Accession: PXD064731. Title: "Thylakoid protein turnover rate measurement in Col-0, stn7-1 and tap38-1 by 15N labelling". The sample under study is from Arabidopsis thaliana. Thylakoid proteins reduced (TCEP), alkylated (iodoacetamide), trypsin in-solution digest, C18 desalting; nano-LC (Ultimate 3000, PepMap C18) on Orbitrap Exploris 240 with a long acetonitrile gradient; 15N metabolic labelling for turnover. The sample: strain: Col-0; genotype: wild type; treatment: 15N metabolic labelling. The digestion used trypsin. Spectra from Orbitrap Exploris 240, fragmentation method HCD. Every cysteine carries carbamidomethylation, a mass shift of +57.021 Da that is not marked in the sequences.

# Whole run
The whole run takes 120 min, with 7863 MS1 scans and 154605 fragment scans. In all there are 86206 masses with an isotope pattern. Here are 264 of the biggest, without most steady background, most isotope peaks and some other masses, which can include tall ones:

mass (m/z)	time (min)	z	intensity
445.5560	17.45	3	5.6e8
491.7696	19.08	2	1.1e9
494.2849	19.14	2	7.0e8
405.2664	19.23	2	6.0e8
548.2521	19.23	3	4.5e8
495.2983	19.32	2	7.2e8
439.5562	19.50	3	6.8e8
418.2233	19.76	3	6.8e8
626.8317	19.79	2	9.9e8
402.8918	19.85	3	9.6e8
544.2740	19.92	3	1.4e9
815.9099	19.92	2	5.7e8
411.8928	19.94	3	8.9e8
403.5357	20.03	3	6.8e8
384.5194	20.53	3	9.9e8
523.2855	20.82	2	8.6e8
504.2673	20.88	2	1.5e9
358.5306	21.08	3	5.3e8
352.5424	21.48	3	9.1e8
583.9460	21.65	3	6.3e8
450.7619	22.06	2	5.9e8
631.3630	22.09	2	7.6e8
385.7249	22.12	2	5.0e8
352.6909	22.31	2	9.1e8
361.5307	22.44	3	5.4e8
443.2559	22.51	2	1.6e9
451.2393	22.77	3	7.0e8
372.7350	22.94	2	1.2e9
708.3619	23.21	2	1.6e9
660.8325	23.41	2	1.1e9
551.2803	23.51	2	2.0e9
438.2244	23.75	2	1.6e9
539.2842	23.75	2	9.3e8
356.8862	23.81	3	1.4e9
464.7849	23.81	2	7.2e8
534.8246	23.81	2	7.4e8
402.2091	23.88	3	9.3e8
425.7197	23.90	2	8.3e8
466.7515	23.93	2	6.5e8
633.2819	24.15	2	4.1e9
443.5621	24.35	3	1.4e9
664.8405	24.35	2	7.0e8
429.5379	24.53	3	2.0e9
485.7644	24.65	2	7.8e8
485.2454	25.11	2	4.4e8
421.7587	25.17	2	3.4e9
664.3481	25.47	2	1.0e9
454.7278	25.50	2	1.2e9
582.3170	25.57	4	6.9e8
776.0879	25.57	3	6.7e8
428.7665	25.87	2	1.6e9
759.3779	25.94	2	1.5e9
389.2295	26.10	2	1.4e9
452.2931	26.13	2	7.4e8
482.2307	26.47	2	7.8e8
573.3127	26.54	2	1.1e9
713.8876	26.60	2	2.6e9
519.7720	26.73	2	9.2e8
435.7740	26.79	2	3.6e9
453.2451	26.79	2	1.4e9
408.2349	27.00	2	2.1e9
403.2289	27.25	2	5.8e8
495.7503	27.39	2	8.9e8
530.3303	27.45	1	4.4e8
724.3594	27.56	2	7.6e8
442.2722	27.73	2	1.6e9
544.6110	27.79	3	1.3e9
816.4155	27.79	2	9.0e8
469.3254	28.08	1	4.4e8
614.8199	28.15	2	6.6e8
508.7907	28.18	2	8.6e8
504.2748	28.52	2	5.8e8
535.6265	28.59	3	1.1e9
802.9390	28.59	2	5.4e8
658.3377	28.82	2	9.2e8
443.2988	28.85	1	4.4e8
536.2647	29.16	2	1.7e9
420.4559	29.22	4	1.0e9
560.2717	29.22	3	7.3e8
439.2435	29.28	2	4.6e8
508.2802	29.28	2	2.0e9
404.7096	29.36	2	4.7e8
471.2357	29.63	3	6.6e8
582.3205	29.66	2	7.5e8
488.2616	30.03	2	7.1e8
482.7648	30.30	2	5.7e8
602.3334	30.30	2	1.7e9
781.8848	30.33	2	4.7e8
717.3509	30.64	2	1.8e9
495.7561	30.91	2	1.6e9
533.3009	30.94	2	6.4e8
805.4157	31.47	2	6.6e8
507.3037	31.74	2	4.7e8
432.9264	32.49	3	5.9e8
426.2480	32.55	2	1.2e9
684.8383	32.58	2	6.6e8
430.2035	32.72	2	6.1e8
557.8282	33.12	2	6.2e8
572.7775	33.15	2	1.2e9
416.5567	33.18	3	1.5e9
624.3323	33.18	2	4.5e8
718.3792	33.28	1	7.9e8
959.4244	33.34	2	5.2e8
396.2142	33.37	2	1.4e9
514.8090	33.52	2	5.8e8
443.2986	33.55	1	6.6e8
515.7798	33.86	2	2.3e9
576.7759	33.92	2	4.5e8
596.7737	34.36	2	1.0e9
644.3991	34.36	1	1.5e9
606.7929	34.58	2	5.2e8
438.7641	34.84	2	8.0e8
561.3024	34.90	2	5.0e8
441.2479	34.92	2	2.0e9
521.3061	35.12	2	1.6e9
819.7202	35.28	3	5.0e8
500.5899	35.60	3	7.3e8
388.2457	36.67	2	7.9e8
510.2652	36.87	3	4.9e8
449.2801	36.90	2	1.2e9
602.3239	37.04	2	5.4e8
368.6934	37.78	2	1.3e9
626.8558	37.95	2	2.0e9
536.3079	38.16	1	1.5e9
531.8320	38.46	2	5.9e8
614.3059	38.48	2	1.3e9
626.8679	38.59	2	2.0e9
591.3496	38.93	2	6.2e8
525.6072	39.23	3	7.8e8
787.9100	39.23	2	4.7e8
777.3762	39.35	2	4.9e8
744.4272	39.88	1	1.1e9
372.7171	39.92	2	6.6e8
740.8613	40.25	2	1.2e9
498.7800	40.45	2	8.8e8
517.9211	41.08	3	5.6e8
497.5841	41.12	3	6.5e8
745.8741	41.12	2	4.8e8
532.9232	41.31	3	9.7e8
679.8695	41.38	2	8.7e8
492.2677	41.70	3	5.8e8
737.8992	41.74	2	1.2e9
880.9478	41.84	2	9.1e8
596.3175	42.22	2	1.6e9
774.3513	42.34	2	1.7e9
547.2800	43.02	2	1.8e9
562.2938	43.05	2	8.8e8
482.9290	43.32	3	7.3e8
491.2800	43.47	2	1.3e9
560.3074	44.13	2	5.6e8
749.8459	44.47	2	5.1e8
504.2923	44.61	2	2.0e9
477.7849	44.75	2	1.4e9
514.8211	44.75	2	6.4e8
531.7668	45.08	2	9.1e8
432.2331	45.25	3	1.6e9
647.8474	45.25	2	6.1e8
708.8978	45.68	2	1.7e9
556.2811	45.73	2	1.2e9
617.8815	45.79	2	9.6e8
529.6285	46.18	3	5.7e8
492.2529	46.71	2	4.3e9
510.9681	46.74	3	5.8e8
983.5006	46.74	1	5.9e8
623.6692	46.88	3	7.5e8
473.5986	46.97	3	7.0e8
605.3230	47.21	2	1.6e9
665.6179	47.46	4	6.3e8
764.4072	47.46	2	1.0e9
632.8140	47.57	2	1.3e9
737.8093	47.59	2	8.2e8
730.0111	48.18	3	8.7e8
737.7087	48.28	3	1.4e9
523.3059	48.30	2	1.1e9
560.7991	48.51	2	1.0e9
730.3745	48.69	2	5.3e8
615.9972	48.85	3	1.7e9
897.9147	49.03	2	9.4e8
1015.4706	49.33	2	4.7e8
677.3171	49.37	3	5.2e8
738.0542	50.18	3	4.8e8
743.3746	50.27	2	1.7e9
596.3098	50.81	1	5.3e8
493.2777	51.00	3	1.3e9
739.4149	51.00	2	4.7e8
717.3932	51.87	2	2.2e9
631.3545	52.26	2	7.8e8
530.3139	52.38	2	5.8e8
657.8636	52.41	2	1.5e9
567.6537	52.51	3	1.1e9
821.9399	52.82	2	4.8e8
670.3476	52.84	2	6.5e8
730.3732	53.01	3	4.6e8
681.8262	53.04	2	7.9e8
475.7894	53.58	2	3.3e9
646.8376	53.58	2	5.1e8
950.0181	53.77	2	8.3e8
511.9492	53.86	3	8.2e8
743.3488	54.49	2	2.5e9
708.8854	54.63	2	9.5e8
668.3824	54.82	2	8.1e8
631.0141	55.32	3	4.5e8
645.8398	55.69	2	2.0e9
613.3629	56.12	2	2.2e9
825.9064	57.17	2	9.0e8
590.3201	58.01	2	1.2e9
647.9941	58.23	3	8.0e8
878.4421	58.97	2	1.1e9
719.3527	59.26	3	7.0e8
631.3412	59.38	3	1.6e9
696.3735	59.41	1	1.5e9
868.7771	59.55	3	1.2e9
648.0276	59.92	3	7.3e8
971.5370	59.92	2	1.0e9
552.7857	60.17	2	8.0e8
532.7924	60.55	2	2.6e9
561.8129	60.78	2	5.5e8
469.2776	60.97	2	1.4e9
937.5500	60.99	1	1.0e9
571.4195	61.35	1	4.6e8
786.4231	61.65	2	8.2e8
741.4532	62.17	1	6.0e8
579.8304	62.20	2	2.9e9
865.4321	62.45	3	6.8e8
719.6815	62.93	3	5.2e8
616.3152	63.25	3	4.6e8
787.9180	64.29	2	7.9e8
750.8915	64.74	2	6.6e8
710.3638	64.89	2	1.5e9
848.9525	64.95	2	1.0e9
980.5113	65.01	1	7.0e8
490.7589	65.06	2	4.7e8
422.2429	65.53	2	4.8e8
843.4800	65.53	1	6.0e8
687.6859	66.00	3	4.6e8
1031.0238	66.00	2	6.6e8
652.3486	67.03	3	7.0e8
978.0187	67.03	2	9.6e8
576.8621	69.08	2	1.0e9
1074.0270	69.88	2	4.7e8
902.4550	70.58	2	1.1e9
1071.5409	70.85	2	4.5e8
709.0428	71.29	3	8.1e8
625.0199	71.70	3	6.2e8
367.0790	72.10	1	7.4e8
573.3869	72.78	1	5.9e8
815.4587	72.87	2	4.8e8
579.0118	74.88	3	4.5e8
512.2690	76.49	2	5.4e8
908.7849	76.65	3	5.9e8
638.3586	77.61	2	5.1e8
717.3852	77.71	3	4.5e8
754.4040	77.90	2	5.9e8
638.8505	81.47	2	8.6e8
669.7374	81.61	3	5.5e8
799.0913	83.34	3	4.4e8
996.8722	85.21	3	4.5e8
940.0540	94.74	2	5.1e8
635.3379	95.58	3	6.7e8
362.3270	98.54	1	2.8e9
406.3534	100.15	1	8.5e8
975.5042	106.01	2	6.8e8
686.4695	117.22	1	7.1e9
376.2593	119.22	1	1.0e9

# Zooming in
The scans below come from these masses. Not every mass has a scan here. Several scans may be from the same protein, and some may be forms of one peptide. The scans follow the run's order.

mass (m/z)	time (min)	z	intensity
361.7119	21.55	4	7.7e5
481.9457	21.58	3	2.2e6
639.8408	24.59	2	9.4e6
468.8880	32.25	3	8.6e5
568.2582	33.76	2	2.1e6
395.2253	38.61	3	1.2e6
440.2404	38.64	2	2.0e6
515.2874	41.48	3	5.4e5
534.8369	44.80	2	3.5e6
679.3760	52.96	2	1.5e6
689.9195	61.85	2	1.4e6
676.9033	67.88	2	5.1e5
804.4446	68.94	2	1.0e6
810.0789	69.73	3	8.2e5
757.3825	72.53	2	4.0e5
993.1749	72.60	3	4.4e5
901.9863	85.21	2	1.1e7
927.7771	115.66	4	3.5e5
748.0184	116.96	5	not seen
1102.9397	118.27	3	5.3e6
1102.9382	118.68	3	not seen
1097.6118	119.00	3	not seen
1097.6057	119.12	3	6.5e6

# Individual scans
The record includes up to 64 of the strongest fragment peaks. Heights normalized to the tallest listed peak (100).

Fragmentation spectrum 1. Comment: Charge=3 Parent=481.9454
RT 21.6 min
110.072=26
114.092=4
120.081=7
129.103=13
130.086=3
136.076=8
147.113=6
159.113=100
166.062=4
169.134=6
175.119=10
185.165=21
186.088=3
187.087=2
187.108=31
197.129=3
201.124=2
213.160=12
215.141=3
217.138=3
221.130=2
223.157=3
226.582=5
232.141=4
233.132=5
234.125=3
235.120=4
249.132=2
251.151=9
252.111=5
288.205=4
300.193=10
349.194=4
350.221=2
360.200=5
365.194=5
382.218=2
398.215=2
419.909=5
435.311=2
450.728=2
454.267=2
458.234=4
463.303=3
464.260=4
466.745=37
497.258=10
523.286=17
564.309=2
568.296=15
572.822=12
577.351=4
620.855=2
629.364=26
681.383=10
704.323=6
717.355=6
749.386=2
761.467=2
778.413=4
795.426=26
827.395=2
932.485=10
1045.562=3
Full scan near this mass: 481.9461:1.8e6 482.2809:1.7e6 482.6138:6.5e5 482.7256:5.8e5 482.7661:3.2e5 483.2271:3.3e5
Peak annotations: Imm-H 110.072 | a2 159.113 | y1 175.119 | internal-VL-CO 185.165 | internal-QG 186.088 | b2 187.108 | internal-VL 213.160 | internal-IH-CO 223.157 | y2 232.141 | y4 2+ 249.132 | internal-IH 251.151 | internal-HN 252.111 | b3 300.193 | internal-VIH 350.221 | y3 360.200 | internal-IHN 365.194 | y10 3+ 382.218 | y7 2+ 398.215 | y11 3+ 419.909 | y8-NH3 2+ 458.234 | internal-LVIH 463.303 | internal-VIHN 464.260 | y8 2+ 466.745 | y4 497.258 | y9 2+ 523.286 | y10-NH3 2+ 564.309 | y5 568.296 | y10 2+ 572.822 | y11-NH3 2+ 620.855 | y11 2+ 629.364 | y6 681.383 | y7 795.426 | y8 932.485 | y9 1045.562
First choice: SVLVIHNIAHQGR
Certainty: 99%
Protein: Starch synthase 2, chloroplastic/amyloplastic (SS2, Q9MAC8)

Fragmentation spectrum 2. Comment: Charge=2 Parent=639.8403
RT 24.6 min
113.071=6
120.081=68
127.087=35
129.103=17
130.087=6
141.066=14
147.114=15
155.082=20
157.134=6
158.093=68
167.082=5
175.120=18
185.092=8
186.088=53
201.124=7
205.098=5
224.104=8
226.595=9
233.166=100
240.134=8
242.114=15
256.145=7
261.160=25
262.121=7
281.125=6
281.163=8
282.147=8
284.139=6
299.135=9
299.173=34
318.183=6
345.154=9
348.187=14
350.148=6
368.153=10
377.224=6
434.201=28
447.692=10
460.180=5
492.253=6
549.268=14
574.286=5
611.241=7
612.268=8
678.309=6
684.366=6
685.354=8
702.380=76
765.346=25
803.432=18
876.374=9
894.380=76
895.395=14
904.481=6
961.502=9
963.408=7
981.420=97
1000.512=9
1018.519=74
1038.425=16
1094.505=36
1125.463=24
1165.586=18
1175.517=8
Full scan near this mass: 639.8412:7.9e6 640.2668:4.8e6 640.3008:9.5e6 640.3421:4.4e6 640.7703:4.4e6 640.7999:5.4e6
Peak annotations: Imm-F 120.081 | y1-H2O 129.103 | y1-NH3 130.087 | y1 147.114 | a2 233.166 | b2 261.160 | internal-FGG 262.121 | b3 318.183 | y3 348.187 | y12-H2O 2+ 574.286 | y7-H2O 684.366 | y7-NH3 685.354 | y7 702.380 | y8 803.432 | y9 904.481 | y10 961.502 | b11-H2O 1000.512 | b11 1018.519 | y12 1165.586
First choice: IFGGTTPGTVSNK
Certainty: 99%
Protein: At1g01170 (At1g01170, Q2HIQ2)
Likely also present: NALSESEGDMVK [z=2] - b2 186.088 | b3 299.173 | y3 377.224 | y4 492.253 | y5 549.268 | y7 765.346 | y9 981.420 | y10 1094.505

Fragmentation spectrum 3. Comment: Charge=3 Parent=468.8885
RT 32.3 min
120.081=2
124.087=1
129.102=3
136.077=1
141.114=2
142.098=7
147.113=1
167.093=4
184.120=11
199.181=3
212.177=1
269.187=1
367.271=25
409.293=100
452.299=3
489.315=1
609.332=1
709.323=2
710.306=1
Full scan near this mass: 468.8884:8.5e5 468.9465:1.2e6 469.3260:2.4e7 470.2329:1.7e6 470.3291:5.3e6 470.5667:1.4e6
Peak annotations: y1-H2O 129.102 | Imm-Y 136.077 | y1 147.113 | y5 609.332
First choice: SHPDDIMAEVYK
Certainty: 60%
Protein: Cathepsin B-like protease 2 (CATHB2, Q93VC9), if the peptide is right

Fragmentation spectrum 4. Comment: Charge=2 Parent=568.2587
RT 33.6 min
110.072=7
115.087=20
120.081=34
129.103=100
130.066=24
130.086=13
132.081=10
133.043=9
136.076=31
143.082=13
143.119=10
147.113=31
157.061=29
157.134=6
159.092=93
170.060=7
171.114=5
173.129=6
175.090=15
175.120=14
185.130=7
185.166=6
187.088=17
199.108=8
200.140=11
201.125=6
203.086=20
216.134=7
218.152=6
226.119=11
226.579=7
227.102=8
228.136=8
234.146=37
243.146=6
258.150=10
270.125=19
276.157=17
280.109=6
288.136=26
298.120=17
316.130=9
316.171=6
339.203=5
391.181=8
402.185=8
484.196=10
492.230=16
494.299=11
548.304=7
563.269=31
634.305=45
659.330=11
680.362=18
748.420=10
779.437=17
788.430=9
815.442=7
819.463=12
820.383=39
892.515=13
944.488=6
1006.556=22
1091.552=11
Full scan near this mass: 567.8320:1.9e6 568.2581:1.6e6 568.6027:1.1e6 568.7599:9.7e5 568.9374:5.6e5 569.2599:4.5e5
Peak annotations: y1-H2O 129.103 | y1-NH3 130.086 | y1 147.113 | Imm-W 159.092 | y2-H2O 258.150 | y2 276.157 | a2 288.136 | b2-H2O 298.120 | b2 316.130 | y3 391.181 | y7-NH3 2+ 402.185 | b3-H2O 484.196 | y4 492.230 | y5 563.269 | y6 634.305 | y7 820.383
First choice: EWWAATDEK
Certainty: 99%
Protein: At1g01170 (At1g01170, Q2HIQ2)
Likely also present: KNLVADFISK [z=2] - y2 234.146 | b2 243.146 | y4 494.299 | y6 680.362 | b7 788.430 | y8 892.515 | y9 1006.556

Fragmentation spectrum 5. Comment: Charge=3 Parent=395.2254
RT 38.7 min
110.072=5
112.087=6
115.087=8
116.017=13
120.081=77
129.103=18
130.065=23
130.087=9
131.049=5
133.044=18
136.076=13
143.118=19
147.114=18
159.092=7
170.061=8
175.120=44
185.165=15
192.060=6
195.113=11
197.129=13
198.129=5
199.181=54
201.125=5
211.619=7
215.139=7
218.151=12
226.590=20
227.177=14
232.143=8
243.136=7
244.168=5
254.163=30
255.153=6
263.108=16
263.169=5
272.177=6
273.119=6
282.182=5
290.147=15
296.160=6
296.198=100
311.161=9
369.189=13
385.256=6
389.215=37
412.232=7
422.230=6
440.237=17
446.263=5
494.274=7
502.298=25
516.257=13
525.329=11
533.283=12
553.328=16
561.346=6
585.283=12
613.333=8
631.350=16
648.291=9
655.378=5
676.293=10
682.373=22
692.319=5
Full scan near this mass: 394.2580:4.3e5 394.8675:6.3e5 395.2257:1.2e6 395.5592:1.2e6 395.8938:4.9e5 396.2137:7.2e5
Peak annotations: Imm-R-NH3 112.087 | Imm-W 159.092 | y1 175.120 | y3 2+ 195.113 | b3-H2O 2+ 211.619 | y4-NH3 2+ 243.136 | b2 254.163 | y2-NH3 273.119 | y2 290.147 | y3 389.215 | b3-H2O 422.230 | b3 440.237 | y4 502.298 | a4 525.329 | b4 553.328 | y5-H2O 613.333 | y5 631.350 | b5 682.373
First choice: RPWLELVDR
Certainty: 99%
Protein: PRA1 family protein B2 (PRA1B2, Q9SIY7) (or a close relative)

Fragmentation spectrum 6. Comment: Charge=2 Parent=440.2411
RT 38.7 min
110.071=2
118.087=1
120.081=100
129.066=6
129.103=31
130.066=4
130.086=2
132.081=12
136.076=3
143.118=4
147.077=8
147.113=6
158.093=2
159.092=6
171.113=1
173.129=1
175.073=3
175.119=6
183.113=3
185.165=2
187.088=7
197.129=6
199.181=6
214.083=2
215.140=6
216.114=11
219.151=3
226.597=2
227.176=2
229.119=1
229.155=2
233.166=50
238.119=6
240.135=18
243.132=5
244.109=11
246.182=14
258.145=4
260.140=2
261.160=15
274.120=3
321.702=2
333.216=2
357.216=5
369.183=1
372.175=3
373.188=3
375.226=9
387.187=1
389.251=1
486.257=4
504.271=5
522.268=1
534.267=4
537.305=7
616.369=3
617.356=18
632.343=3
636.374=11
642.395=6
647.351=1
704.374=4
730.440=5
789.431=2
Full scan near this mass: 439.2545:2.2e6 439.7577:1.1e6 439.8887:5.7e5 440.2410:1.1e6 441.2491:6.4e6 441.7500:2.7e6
Peak annotations: Imm-F 120.081 | y1-H2O 129.103 | y1-NH3 130.086 | y1 147.113 | Imm-W 159.092 | a2 216.114 | y2-NH3 229.155 | b2 244.109 | y2 246.182 | y3 333.216 | y5 537.305 | y6 636.374
First choice: GWVGFSVK
Certainty: 95%
Protein: Starch synthase 2, chloroplastic/amyloplastic (SS2, Q9MAC8)

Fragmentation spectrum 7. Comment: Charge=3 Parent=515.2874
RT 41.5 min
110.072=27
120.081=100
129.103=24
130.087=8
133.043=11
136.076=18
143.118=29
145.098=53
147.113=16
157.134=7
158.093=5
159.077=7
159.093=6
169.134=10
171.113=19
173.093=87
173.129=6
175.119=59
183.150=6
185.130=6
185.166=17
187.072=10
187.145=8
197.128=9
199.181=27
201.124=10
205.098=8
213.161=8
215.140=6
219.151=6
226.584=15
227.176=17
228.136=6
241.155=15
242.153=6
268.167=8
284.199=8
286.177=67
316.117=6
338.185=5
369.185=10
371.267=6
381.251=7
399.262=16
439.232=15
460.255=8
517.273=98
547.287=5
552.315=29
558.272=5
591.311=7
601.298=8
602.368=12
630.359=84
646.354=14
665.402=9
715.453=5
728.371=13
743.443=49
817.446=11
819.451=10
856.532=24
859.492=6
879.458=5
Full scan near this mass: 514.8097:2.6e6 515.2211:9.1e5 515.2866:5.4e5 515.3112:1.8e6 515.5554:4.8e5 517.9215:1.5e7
Peak annotations: Imm-H 110.072 | Imm-C(cam) 133.043 | Imm-Y 136.076 | y1-NH3 158.093 | y1 175.119 | a2 199.181 | b2 227.176 | y2 338.185 | y3 439.232 | y4 552.315 | y5 665.402 | b8 879.458
First choice: LIHALGNCLLTYR
Certainty: 99%
Protein: Starch synthase 2, chloroplastic/amyloplastic (SS2, Q9MAC8)

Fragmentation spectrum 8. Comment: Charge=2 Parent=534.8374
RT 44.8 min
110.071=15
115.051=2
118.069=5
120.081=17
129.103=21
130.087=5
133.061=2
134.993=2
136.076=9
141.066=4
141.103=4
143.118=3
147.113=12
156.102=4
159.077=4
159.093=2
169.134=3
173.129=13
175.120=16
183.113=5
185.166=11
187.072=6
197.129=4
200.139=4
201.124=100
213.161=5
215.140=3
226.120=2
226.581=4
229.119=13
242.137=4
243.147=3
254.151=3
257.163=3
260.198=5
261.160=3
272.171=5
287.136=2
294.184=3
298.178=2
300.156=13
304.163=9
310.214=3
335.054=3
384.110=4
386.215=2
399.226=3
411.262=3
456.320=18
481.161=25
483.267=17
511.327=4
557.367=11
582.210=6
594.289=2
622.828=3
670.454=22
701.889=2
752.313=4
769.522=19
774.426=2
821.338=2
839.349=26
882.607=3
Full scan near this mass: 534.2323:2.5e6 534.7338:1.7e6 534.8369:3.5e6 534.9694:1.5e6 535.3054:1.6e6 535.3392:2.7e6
Peak annotations: y1-H2O 129.103 | y1-NH3 130.087 | y1 147.113 | a2 159.077 | b2 187.072 | y2 260.198 | internal-TPV 298.178 | b3 300.156 | internal-PVI 310.214 | b4 399.226 | internal-VITP 411.262 | y4 456.320 | y5 557.367 | y6 670.454 | y7 769.522 | y8 882.607
First choice: ADIVITPVIK
Certainty: 99%
Protein: Metallo-hydrolase/oxidoreductase superfamily protein (T3M22.5, Q9C535)

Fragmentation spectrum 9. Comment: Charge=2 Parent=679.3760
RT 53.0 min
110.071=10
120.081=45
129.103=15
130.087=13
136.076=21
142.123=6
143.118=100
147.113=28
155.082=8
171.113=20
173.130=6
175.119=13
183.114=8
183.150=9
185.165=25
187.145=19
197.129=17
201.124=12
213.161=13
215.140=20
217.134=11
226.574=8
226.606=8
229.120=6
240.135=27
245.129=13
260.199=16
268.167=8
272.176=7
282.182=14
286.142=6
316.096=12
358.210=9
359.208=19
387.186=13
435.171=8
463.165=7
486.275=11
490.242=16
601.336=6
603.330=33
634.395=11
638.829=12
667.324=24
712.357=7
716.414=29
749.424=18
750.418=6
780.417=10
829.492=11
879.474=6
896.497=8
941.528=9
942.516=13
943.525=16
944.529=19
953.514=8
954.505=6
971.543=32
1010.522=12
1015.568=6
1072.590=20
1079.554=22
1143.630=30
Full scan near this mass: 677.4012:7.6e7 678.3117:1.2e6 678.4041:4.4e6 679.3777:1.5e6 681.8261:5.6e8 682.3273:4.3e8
Peak annotations: y1 175.119 | a2 187.145 | b2-H2O 197.129 | b2 215.140 | y2-NH3 245.129 | b3-H2O 268.167 | y3 359.208 | y4 490.242 | y5 603.330 | y6 716.414 | y7 829.492 | y8 944.529 | y9 1015.568 | y10 1072.590 | y11 1143.630
First choice: ITAGADILLMPSR
Certainty: 90%
Protein: Starch synthase 2, chloroplastic/amyloplastic (SS2, Q9MAC8)

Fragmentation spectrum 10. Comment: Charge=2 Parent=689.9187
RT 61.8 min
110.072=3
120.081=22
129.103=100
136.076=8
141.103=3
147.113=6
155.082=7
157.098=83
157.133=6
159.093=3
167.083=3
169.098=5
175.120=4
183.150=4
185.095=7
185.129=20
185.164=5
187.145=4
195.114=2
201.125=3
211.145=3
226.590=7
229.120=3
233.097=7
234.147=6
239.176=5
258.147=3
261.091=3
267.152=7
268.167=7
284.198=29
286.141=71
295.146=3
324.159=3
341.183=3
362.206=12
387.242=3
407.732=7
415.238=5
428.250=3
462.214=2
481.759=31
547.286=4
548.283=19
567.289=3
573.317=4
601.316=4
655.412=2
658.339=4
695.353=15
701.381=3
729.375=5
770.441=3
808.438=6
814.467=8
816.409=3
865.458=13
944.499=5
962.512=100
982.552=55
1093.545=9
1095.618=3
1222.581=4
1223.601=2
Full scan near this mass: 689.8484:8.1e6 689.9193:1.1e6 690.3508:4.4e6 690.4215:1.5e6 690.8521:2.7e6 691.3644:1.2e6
Peak annotations: a2 157.133 | y1 175.120 | b2 185.129 | b3 284.198 | y7 2+ 407.732 | y7 814.467 | y9 982.552
First choice: ALVIPAPAVCLVR
Certainty: 90%
Protein: Mitochondrial import inner membrane translocase subunit TIM22-3 (TIM22-3, Q6NKU9)
Likely also present: GVEMPGLFWGASK [z=2] - y1 147.113 | b2 157.098 | y2 234.147 | b3 286.141 | y4 362.206 | y5 548.283 | y6 695.353 | y7 808.438 | y8 865.458 | y9 962.512

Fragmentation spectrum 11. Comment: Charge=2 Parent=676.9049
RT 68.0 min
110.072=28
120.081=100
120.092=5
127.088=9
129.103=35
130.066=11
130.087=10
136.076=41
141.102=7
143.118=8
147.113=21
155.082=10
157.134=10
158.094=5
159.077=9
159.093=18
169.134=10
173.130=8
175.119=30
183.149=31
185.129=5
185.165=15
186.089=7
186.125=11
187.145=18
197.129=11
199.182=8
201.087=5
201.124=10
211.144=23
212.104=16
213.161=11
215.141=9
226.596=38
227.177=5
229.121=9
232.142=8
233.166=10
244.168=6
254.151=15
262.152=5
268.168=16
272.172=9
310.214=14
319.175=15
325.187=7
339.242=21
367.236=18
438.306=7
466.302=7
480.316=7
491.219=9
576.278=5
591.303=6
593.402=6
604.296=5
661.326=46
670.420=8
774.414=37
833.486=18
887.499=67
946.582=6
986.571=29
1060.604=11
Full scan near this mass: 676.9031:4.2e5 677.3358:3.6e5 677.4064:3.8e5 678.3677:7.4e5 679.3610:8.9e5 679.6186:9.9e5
Peak annotations: a2 129.103 | y1-NH3 158.094 | y1 175.119 | b3 254.151 | y2 262.152 | internal-GPL 268.168 | internal-PLV 310.214 | y3 319.175 | a4 339.242 | b4 367.236 | a5 438.306 | b5 466.302 | y5 491.219 | internal-PLVLLG 593.402 | y6 604.296 | y7 661.326 | y8 774.414 | y9 887.499 | y10 986.571
First choice: VGPLVLLGLGDGSR
Certainty: 99%
Protein: Uncharacterized protein F4F7.24 (F4F7.24, Q9FRI6)

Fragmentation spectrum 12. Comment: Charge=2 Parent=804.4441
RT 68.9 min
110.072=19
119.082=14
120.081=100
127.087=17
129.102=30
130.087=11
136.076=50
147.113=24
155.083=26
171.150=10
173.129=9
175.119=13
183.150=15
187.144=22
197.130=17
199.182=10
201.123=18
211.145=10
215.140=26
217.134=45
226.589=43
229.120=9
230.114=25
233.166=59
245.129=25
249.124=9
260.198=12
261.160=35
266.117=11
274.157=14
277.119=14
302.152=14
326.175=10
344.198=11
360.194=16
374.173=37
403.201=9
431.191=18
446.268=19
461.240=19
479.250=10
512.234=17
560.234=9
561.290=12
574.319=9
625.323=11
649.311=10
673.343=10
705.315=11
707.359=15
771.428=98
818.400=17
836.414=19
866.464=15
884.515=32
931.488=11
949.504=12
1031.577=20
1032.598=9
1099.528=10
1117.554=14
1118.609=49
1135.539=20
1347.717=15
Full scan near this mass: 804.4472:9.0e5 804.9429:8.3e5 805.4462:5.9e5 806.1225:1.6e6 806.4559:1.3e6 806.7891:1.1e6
Peak annotations: Imm-F 120.081 | y1-H2O 129.102 | y1-NH3 130.087 | y1 147.113 | a2 233.166 | y2 260.198 | b2 261.160 | internal-PLD 326.175 | b3-H2O 344.198 | y4 446.268 | internal-PLDGE 512.234 | y5 561.290 | internal-PLDGEI 625.323 | y7 771.428 | y8 884.515 | y9 1031.577 | y10 1118.609 | y12 1347.717
First choice: LFTQSFLPLDGEIK
Certainty: 99%
Protein: Caffeoylshikimate esterase (CSE, Q9C942)

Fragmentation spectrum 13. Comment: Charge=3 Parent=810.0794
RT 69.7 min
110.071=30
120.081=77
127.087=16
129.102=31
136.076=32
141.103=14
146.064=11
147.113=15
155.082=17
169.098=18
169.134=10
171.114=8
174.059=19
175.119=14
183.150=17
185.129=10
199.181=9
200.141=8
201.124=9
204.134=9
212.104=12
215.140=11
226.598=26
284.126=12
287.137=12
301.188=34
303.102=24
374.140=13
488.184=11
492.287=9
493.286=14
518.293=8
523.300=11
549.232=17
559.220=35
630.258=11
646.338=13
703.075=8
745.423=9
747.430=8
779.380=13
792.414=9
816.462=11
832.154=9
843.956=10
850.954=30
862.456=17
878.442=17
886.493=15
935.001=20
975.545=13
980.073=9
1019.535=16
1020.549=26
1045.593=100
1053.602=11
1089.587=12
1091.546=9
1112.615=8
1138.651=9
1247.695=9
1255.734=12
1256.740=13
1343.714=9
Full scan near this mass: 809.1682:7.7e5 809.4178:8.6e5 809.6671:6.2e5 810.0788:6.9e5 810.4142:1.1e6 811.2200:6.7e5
Peak annotations: y1-H2O 129.102 | a1 146.064 | y1 147.113 | b1 174.059 | y2-H2O 200.141 | y2-NH3 201.124 | b2 303.102 | b3 374.140 | b4 488.184 | y11 2+ 523.300 | b5 559.220 | b6 630.258 | y22-NH3 2+ 1019.535 | y11 1045.593 | y13 1255.734 | y13 isotope 1256.740
First choice: (ac)-MEANAAVDGTGNPIPTSAVLTASAK
Certainty: 90%
Protein: NADH dehydrogenase [ubiquinone] 1 alpha subcomplex subunit 8-A (At3g06310, Q9SQT4)

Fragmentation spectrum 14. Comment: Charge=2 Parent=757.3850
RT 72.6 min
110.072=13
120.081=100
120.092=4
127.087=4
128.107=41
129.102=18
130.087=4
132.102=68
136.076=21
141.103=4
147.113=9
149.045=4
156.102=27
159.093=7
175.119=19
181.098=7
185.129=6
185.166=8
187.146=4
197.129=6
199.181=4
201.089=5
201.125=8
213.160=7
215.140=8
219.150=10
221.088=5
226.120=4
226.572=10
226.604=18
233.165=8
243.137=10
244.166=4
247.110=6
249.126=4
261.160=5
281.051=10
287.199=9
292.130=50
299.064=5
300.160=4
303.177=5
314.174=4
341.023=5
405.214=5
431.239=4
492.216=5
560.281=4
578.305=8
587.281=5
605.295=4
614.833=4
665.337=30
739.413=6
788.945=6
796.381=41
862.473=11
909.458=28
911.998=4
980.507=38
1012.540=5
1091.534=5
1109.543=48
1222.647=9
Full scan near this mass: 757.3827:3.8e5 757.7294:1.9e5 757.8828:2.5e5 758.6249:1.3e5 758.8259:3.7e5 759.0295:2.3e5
Peak annotations: Imm-F 120.081 | y1 175.119 | internal-AL 185.129 | internal-EA 201.089 | internal-IE-CO 215.140 | internal-FI-CO 233.165 | internal-IE 243.137 | internal-FI 261.160 | b3 292.130 | y2 303.177 | internal-IEA 314.174 | b4 405.214 | y3 431.239 | y4 578.305 | b6-H2O 587.281 | b6 605.295 | y5 665.337 | y6 796.381 | y7 909.458 | y8 980.507 | y9-H2O 1091.534 | y9 1109.543
First choice: SGFIEALMSFQQR
Certainty: 99%
Protein: Dehydrodolichyl diphosphate synthase 2 (At5g58770, Q56Y11)

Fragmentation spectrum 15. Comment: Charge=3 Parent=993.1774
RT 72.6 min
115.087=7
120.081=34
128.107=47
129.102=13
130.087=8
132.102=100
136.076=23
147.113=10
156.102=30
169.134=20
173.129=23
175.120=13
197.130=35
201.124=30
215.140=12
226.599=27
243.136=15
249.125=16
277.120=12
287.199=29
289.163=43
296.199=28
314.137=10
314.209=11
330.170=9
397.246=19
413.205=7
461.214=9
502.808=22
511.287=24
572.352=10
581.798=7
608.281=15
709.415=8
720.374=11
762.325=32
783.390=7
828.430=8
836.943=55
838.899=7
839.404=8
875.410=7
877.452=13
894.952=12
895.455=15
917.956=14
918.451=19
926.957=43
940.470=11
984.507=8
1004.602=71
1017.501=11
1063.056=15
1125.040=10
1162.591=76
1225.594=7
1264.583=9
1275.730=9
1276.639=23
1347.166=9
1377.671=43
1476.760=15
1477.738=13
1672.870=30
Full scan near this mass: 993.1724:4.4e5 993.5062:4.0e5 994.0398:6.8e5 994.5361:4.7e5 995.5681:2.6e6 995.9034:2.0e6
Peak annotations: Imm-F 120.081 | Imm-Y 136.076 | y1 175.120 | a2 249.125 | b2 277.120 | y10 2+ 502.808 | y6 572.352 | y7 709.415 | y10 1004.602
First choice: FEPCGLNQLYAMNYGTIPVVHAVGGLR at M+1
Certainty: 55%
Protein: Starch synthase 2, chloroplastic/amyloplastic (SS2, Q9MAC8), if the peptide is right

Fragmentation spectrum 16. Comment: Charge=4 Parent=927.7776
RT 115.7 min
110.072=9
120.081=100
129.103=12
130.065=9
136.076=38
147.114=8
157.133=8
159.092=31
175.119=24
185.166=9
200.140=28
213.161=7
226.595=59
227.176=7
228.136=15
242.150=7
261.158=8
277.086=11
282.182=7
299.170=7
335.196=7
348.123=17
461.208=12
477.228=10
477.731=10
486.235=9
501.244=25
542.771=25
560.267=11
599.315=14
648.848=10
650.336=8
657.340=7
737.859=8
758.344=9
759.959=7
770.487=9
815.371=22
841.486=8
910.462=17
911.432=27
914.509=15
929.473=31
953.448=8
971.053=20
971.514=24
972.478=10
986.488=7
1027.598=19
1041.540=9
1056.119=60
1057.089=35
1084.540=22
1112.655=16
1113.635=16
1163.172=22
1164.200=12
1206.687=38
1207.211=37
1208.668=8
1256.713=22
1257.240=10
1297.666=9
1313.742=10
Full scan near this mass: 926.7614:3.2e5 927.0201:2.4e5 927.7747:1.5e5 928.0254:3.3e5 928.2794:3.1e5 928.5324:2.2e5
Peak annotations: Imm-F 120.081 | y1-H2O 129.103 | Imm-Y 136.076 | y1 147.114 | y3-H2O 2+ 159.092 | internal-LV-CO 185.166 | internal-LV 213.161 | internal-LL 227.176 | internal-FL 261.158 | b2 277.086 | y3 335.196 | b3 348.123 | b4 461.208 | b5 560.267 | y7 770.487 | y15 2+ 914.509 | b8-H2O 953.448 | y16 2+ 971.053 | y17 2+ 1027.598 | y18 2+ 1056.119 | b9 1084.540 | y19 2+ 1112.655 | y20 2+ 1163.172 | y21 2+ 1206.687
First choice: M(ox)EALVYTFLLVSTLGIIFFAIFFREPPKISTK
Certainty: 90%
Protein: Photosystem II reaction center protein T (psbT, P61839)

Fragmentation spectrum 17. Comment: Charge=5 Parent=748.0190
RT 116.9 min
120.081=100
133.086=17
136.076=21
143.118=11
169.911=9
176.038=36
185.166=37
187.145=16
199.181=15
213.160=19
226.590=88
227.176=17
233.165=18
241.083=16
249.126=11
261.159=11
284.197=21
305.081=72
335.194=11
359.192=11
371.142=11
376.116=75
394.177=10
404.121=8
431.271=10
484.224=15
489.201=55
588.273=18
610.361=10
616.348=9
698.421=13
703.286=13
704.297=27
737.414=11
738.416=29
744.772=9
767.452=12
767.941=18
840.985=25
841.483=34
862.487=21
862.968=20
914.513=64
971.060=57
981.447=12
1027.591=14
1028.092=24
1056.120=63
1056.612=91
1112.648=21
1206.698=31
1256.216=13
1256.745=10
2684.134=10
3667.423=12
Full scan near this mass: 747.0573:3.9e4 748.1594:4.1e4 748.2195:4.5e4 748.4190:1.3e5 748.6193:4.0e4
Peak annotations: Imm-F 120.081 | Imm-Y 136.076 | b1 176.038 | internal-LV-CO 185.166 | internal-LL-CO 199.181 | internal-LV 213.160 | internal-LL 227.176 | internal-FL-CO 233.165 | b2-CH4SO 241.083 | internal-TF 249.126 | internal-FL 261.159 | internal-ALV 284.197 | b2 305.081 | y3 335.194 | internal-STLG 359.192 | b3 376.116 | b4 489.201 | b5 588.273 | y13 2+ 767.452 | y14 2+ 840.985 | y14 2+ isotope 841.483 | y15 2+ 914.513 | y16 2+ 971.060 | b8-H2O 981.447 | y17 2+ 1027.591 | y17 2+ isotope 1028.092 | y18 2+ 1056.120 | y19 2+ 1112.648 | y21 2+ 1206.698 | y22 2+ 1256.216
First choice: (fo)-M(ox)EALVYTFLLVSTLGIIFFAIFFREPPKISTK
Certainty: 40%
Protein: Photosystem II reaction center protein T (psbT, P61839), if the peptide is right

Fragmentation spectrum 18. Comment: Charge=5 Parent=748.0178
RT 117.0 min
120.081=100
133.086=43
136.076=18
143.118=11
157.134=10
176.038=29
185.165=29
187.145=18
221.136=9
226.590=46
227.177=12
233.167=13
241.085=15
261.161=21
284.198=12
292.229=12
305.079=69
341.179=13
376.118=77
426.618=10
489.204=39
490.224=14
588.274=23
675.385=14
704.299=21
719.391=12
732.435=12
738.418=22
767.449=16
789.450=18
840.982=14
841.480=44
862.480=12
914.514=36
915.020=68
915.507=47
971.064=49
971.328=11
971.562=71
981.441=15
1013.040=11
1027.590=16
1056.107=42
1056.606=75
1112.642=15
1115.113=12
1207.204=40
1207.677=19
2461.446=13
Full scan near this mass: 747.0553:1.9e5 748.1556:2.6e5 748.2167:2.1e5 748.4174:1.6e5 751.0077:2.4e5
Peak annotations: Imm-F 120.081 | Imm-Y 136.076 | b1 176.038 | internal-LL 227.177 | internal-FL-CO 233.167 | internal-FL 261.161 | internal-ALV 284.198 | b2 305.079 | b3 376.118 | b4 489.204 | b5 588.274 | y11 2+ 675.385 | y13 2+ 767.449 | y14 2+ 840.982 | y15 2+ 914.514 | y15 2+ isotope 915.020 | y16 2+ 971.064 | y16 2+ isotope 971.562 | b8-H2O 981.441 | y17 2+ 1027.590 | y18 2+ 1056.107 | y18 2+ isotope 1056.606 | y19 2+ 1112.642
First choice: (fo)-M(ox)EALVYTFLLVSTLGIIFFAIFFREPPKISTK
Certainty: 40%
Protein: Photosystem II reaction center protein T (psbT, P61839), if the peptide is right

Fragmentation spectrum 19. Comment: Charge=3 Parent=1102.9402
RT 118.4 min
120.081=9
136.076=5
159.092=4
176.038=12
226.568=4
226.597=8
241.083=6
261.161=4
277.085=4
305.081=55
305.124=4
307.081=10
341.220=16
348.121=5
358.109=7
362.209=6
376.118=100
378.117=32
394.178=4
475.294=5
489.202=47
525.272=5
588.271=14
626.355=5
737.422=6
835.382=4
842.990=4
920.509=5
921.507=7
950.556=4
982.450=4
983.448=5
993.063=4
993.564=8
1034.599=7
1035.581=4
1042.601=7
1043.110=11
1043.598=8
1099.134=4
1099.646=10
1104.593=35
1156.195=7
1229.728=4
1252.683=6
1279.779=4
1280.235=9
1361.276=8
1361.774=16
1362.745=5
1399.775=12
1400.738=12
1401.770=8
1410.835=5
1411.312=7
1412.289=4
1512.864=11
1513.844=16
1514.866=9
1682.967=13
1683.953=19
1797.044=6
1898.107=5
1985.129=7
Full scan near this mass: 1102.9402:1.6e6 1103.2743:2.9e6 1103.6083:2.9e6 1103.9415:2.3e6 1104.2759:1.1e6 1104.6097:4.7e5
Peak annotations: Imm-F 120.081 | Imm-Y 136.076 | b1 176.038 | b2-CH4SO 241.083 | internal-FL 261.161 | a2 277.085 | b2 305.081 | y3 341.220 | a3 348.121 | b3-H2O 358.109 | internal-TFL 362.209 | b3 376.118 | internal-TFLL 475.294 | b4 489.202 | internal-YTFL 525.272 | b5 588.271 | y7 920.509
First choice: (fo)-M(ox)EALVYTFLLVSTLGIIFFAIFFREPPK
Certainty: 40%
Protein: Photosystem II reaction center protein T (psbT, P61839), if the peptide is right

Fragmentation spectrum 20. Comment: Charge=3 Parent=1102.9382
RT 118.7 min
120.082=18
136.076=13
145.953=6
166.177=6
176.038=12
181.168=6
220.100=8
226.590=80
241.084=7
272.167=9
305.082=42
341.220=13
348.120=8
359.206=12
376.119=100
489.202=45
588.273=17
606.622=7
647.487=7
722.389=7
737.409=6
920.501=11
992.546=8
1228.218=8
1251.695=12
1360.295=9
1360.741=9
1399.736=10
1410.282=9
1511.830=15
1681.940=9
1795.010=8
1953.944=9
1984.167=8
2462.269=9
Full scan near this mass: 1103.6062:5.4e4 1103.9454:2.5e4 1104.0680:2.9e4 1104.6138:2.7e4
Peak annotations: Imm-F 120.082 | Imm-Y 136.076 | b1 176.038 | b2-CH4SO 241.084 | b2 305.082 | y3 341.220 | a3 348.120 | b3 376.119 | b4 489.202 | b5 588.273 | y7 920.501 | y21 2+ 1228.218 | y10 1251.695 | b24-H2O 2+ 1410.282 | y12 1511.830 | y14 1681.940
First choice: (fo)-M(ox)EALVYTFLLVSTLGIIFFAIFFREPPK
Certainty: 40%
Protein: Photosystem II reaction center protein T (psbT, P61839), if the peptide is right

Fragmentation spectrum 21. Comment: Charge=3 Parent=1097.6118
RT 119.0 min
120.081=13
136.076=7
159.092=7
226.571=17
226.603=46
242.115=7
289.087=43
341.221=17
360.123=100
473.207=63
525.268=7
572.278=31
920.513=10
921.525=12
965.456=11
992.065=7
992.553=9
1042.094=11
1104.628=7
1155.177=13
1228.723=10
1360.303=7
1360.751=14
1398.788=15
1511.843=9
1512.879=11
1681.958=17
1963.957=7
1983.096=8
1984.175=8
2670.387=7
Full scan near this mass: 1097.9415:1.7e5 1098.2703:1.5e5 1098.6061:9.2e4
Peak annotations: Imm-F 120.081 | Imm-Y 136.076 | b2 289.087 | y3 341.221 | b3 360.123 | b4 473.207 | b5 572.278 | y7 920.513 | y7 isotope 921.525 | b8-H2O 965.456 | y17 2+ 992.065 | y9 1104.628 | y12 1511.843 | y14 1681.958 | y17 1983.096
First choice: (fo)-MEALVYTFLLVSTLGIIFFAIFFREPPK
Certainty: 40%
Protein: Photosystem II reaction center protein T (psbT, P61839), if the peptide is right

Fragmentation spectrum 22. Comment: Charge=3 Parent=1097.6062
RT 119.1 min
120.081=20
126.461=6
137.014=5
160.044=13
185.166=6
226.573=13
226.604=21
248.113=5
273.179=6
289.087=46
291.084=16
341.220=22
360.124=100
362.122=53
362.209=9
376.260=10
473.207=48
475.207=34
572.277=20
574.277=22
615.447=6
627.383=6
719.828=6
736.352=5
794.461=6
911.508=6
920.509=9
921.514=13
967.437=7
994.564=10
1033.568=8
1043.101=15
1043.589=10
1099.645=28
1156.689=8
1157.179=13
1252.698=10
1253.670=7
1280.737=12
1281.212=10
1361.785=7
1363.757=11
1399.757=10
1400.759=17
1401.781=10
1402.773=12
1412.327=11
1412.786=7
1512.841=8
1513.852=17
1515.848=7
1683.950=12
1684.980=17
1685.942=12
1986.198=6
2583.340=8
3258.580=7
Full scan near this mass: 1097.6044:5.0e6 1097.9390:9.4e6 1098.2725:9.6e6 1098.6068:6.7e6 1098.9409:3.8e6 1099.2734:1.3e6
Peak annotations: Imm-F 120.081 | b1 160.044 | b2 289.087 | y3 341.220 | b3 360.124 | internal-TFL 362.209 | b4 473.207 | b5 572.277 | y7 920.509 | b24-NH3 2+ 1402.773
First choice: (fo)-MEALVYTFLLVSTLGIIFFAIFFREPPK
Certainty: 40%
Protein: Photosystem II reaction center protein T (psbT, P61839), if the peptide is right

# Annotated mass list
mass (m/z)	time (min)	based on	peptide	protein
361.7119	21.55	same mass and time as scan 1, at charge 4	SVLVIHNIAHQGR	SS2
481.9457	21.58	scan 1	SVLVIHNIAHQGR	SS2
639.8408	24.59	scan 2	IFGGTTPGTVSNK	At1g01170 (Q2HIQ2)
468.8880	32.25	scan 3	SHPDDIMAEVYK (uncertain)	CATHB2, if the peptide is right
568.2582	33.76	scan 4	EWWAATDEK	At1g01170 (Q2HIQ2)
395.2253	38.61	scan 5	RPWLELVDR	PRA1B2 (or a close relative)
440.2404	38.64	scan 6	GWVGFSVK	SS2
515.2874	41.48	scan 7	LIHALGNCLLTYR	SS2
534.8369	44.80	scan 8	ADIVITPVIK	T3M22.5
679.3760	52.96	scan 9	ITAGADILLMPSR	SS2
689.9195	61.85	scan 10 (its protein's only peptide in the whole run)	ALVIPAPAVCLVR	TIM22-3 (rests on one peptide)
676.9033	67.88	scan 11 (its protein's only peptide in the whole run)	VGPLVLLGLGDGSR	F4F7.24 (rests on one peptide)
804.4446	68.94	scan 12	LFTQSFLPLDGEIK	CSE
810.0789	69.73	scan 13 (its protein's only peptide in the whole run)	(ac)-MEANAAVDGTGNPIPTSAVLTASAK	At3g06310 (rests on one peptide)
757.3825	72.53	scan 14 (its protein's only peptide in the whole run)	SGFIEALMSFQQR	At5g58770 (rests on one peptide)
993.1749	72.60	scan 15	FEPCGLNQLYAMNYGTIPVVHAVGGLR at M+1 (uncertain)	SS2, if the peptide is right
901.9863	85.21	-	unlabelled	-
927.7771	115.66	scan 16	M(ox)EALVYTFLLVSTLGIIFFAIFFREPPKISTK	psbT
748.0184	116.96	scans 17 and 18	(fo)-M(ox)EALVYTFLLVSTLGIIFFAIFFREPPKISTK (only a guess)	psbT, if the peptide is right
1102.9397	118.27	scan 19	(fo)-M(ox)EALVYTFLLVSTLGIIFFAIFFREPPK (only a guess)	psbT, if the peptide is right
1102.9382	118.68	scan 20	(fo)-M(ox)EALVYTFLLVSTLGIIFFAIFFREPPK (only a guess)	psbT, if the peptide is right
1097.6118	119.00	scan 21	(fo)-MEALVYTFLLVSTLGIIFFAIFFREPPK (only a guess)	psbT, if the peptide is right
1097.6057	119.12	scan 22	(fo)-MEALVYTFLLVSTLGIIFFAIFFREPPK (only a guess)	psbT, if the peptide is right

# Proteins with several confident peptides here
- Scans 1, 6, 7 and 9: 4 peptides of Starch synthase 2, chloroplastic/amyloplastic (SS2, Q9MAC8). These scans cover residues 464-476, 665-672, 677-689 and 742-754 of its 792 residues. Scan 15 may belong here too.
- Scans 2 and 4: 2 peptides of At1g01170 (At1g01170, Q2HIQ2). These scans cover residues 33-54 of its 83 residues.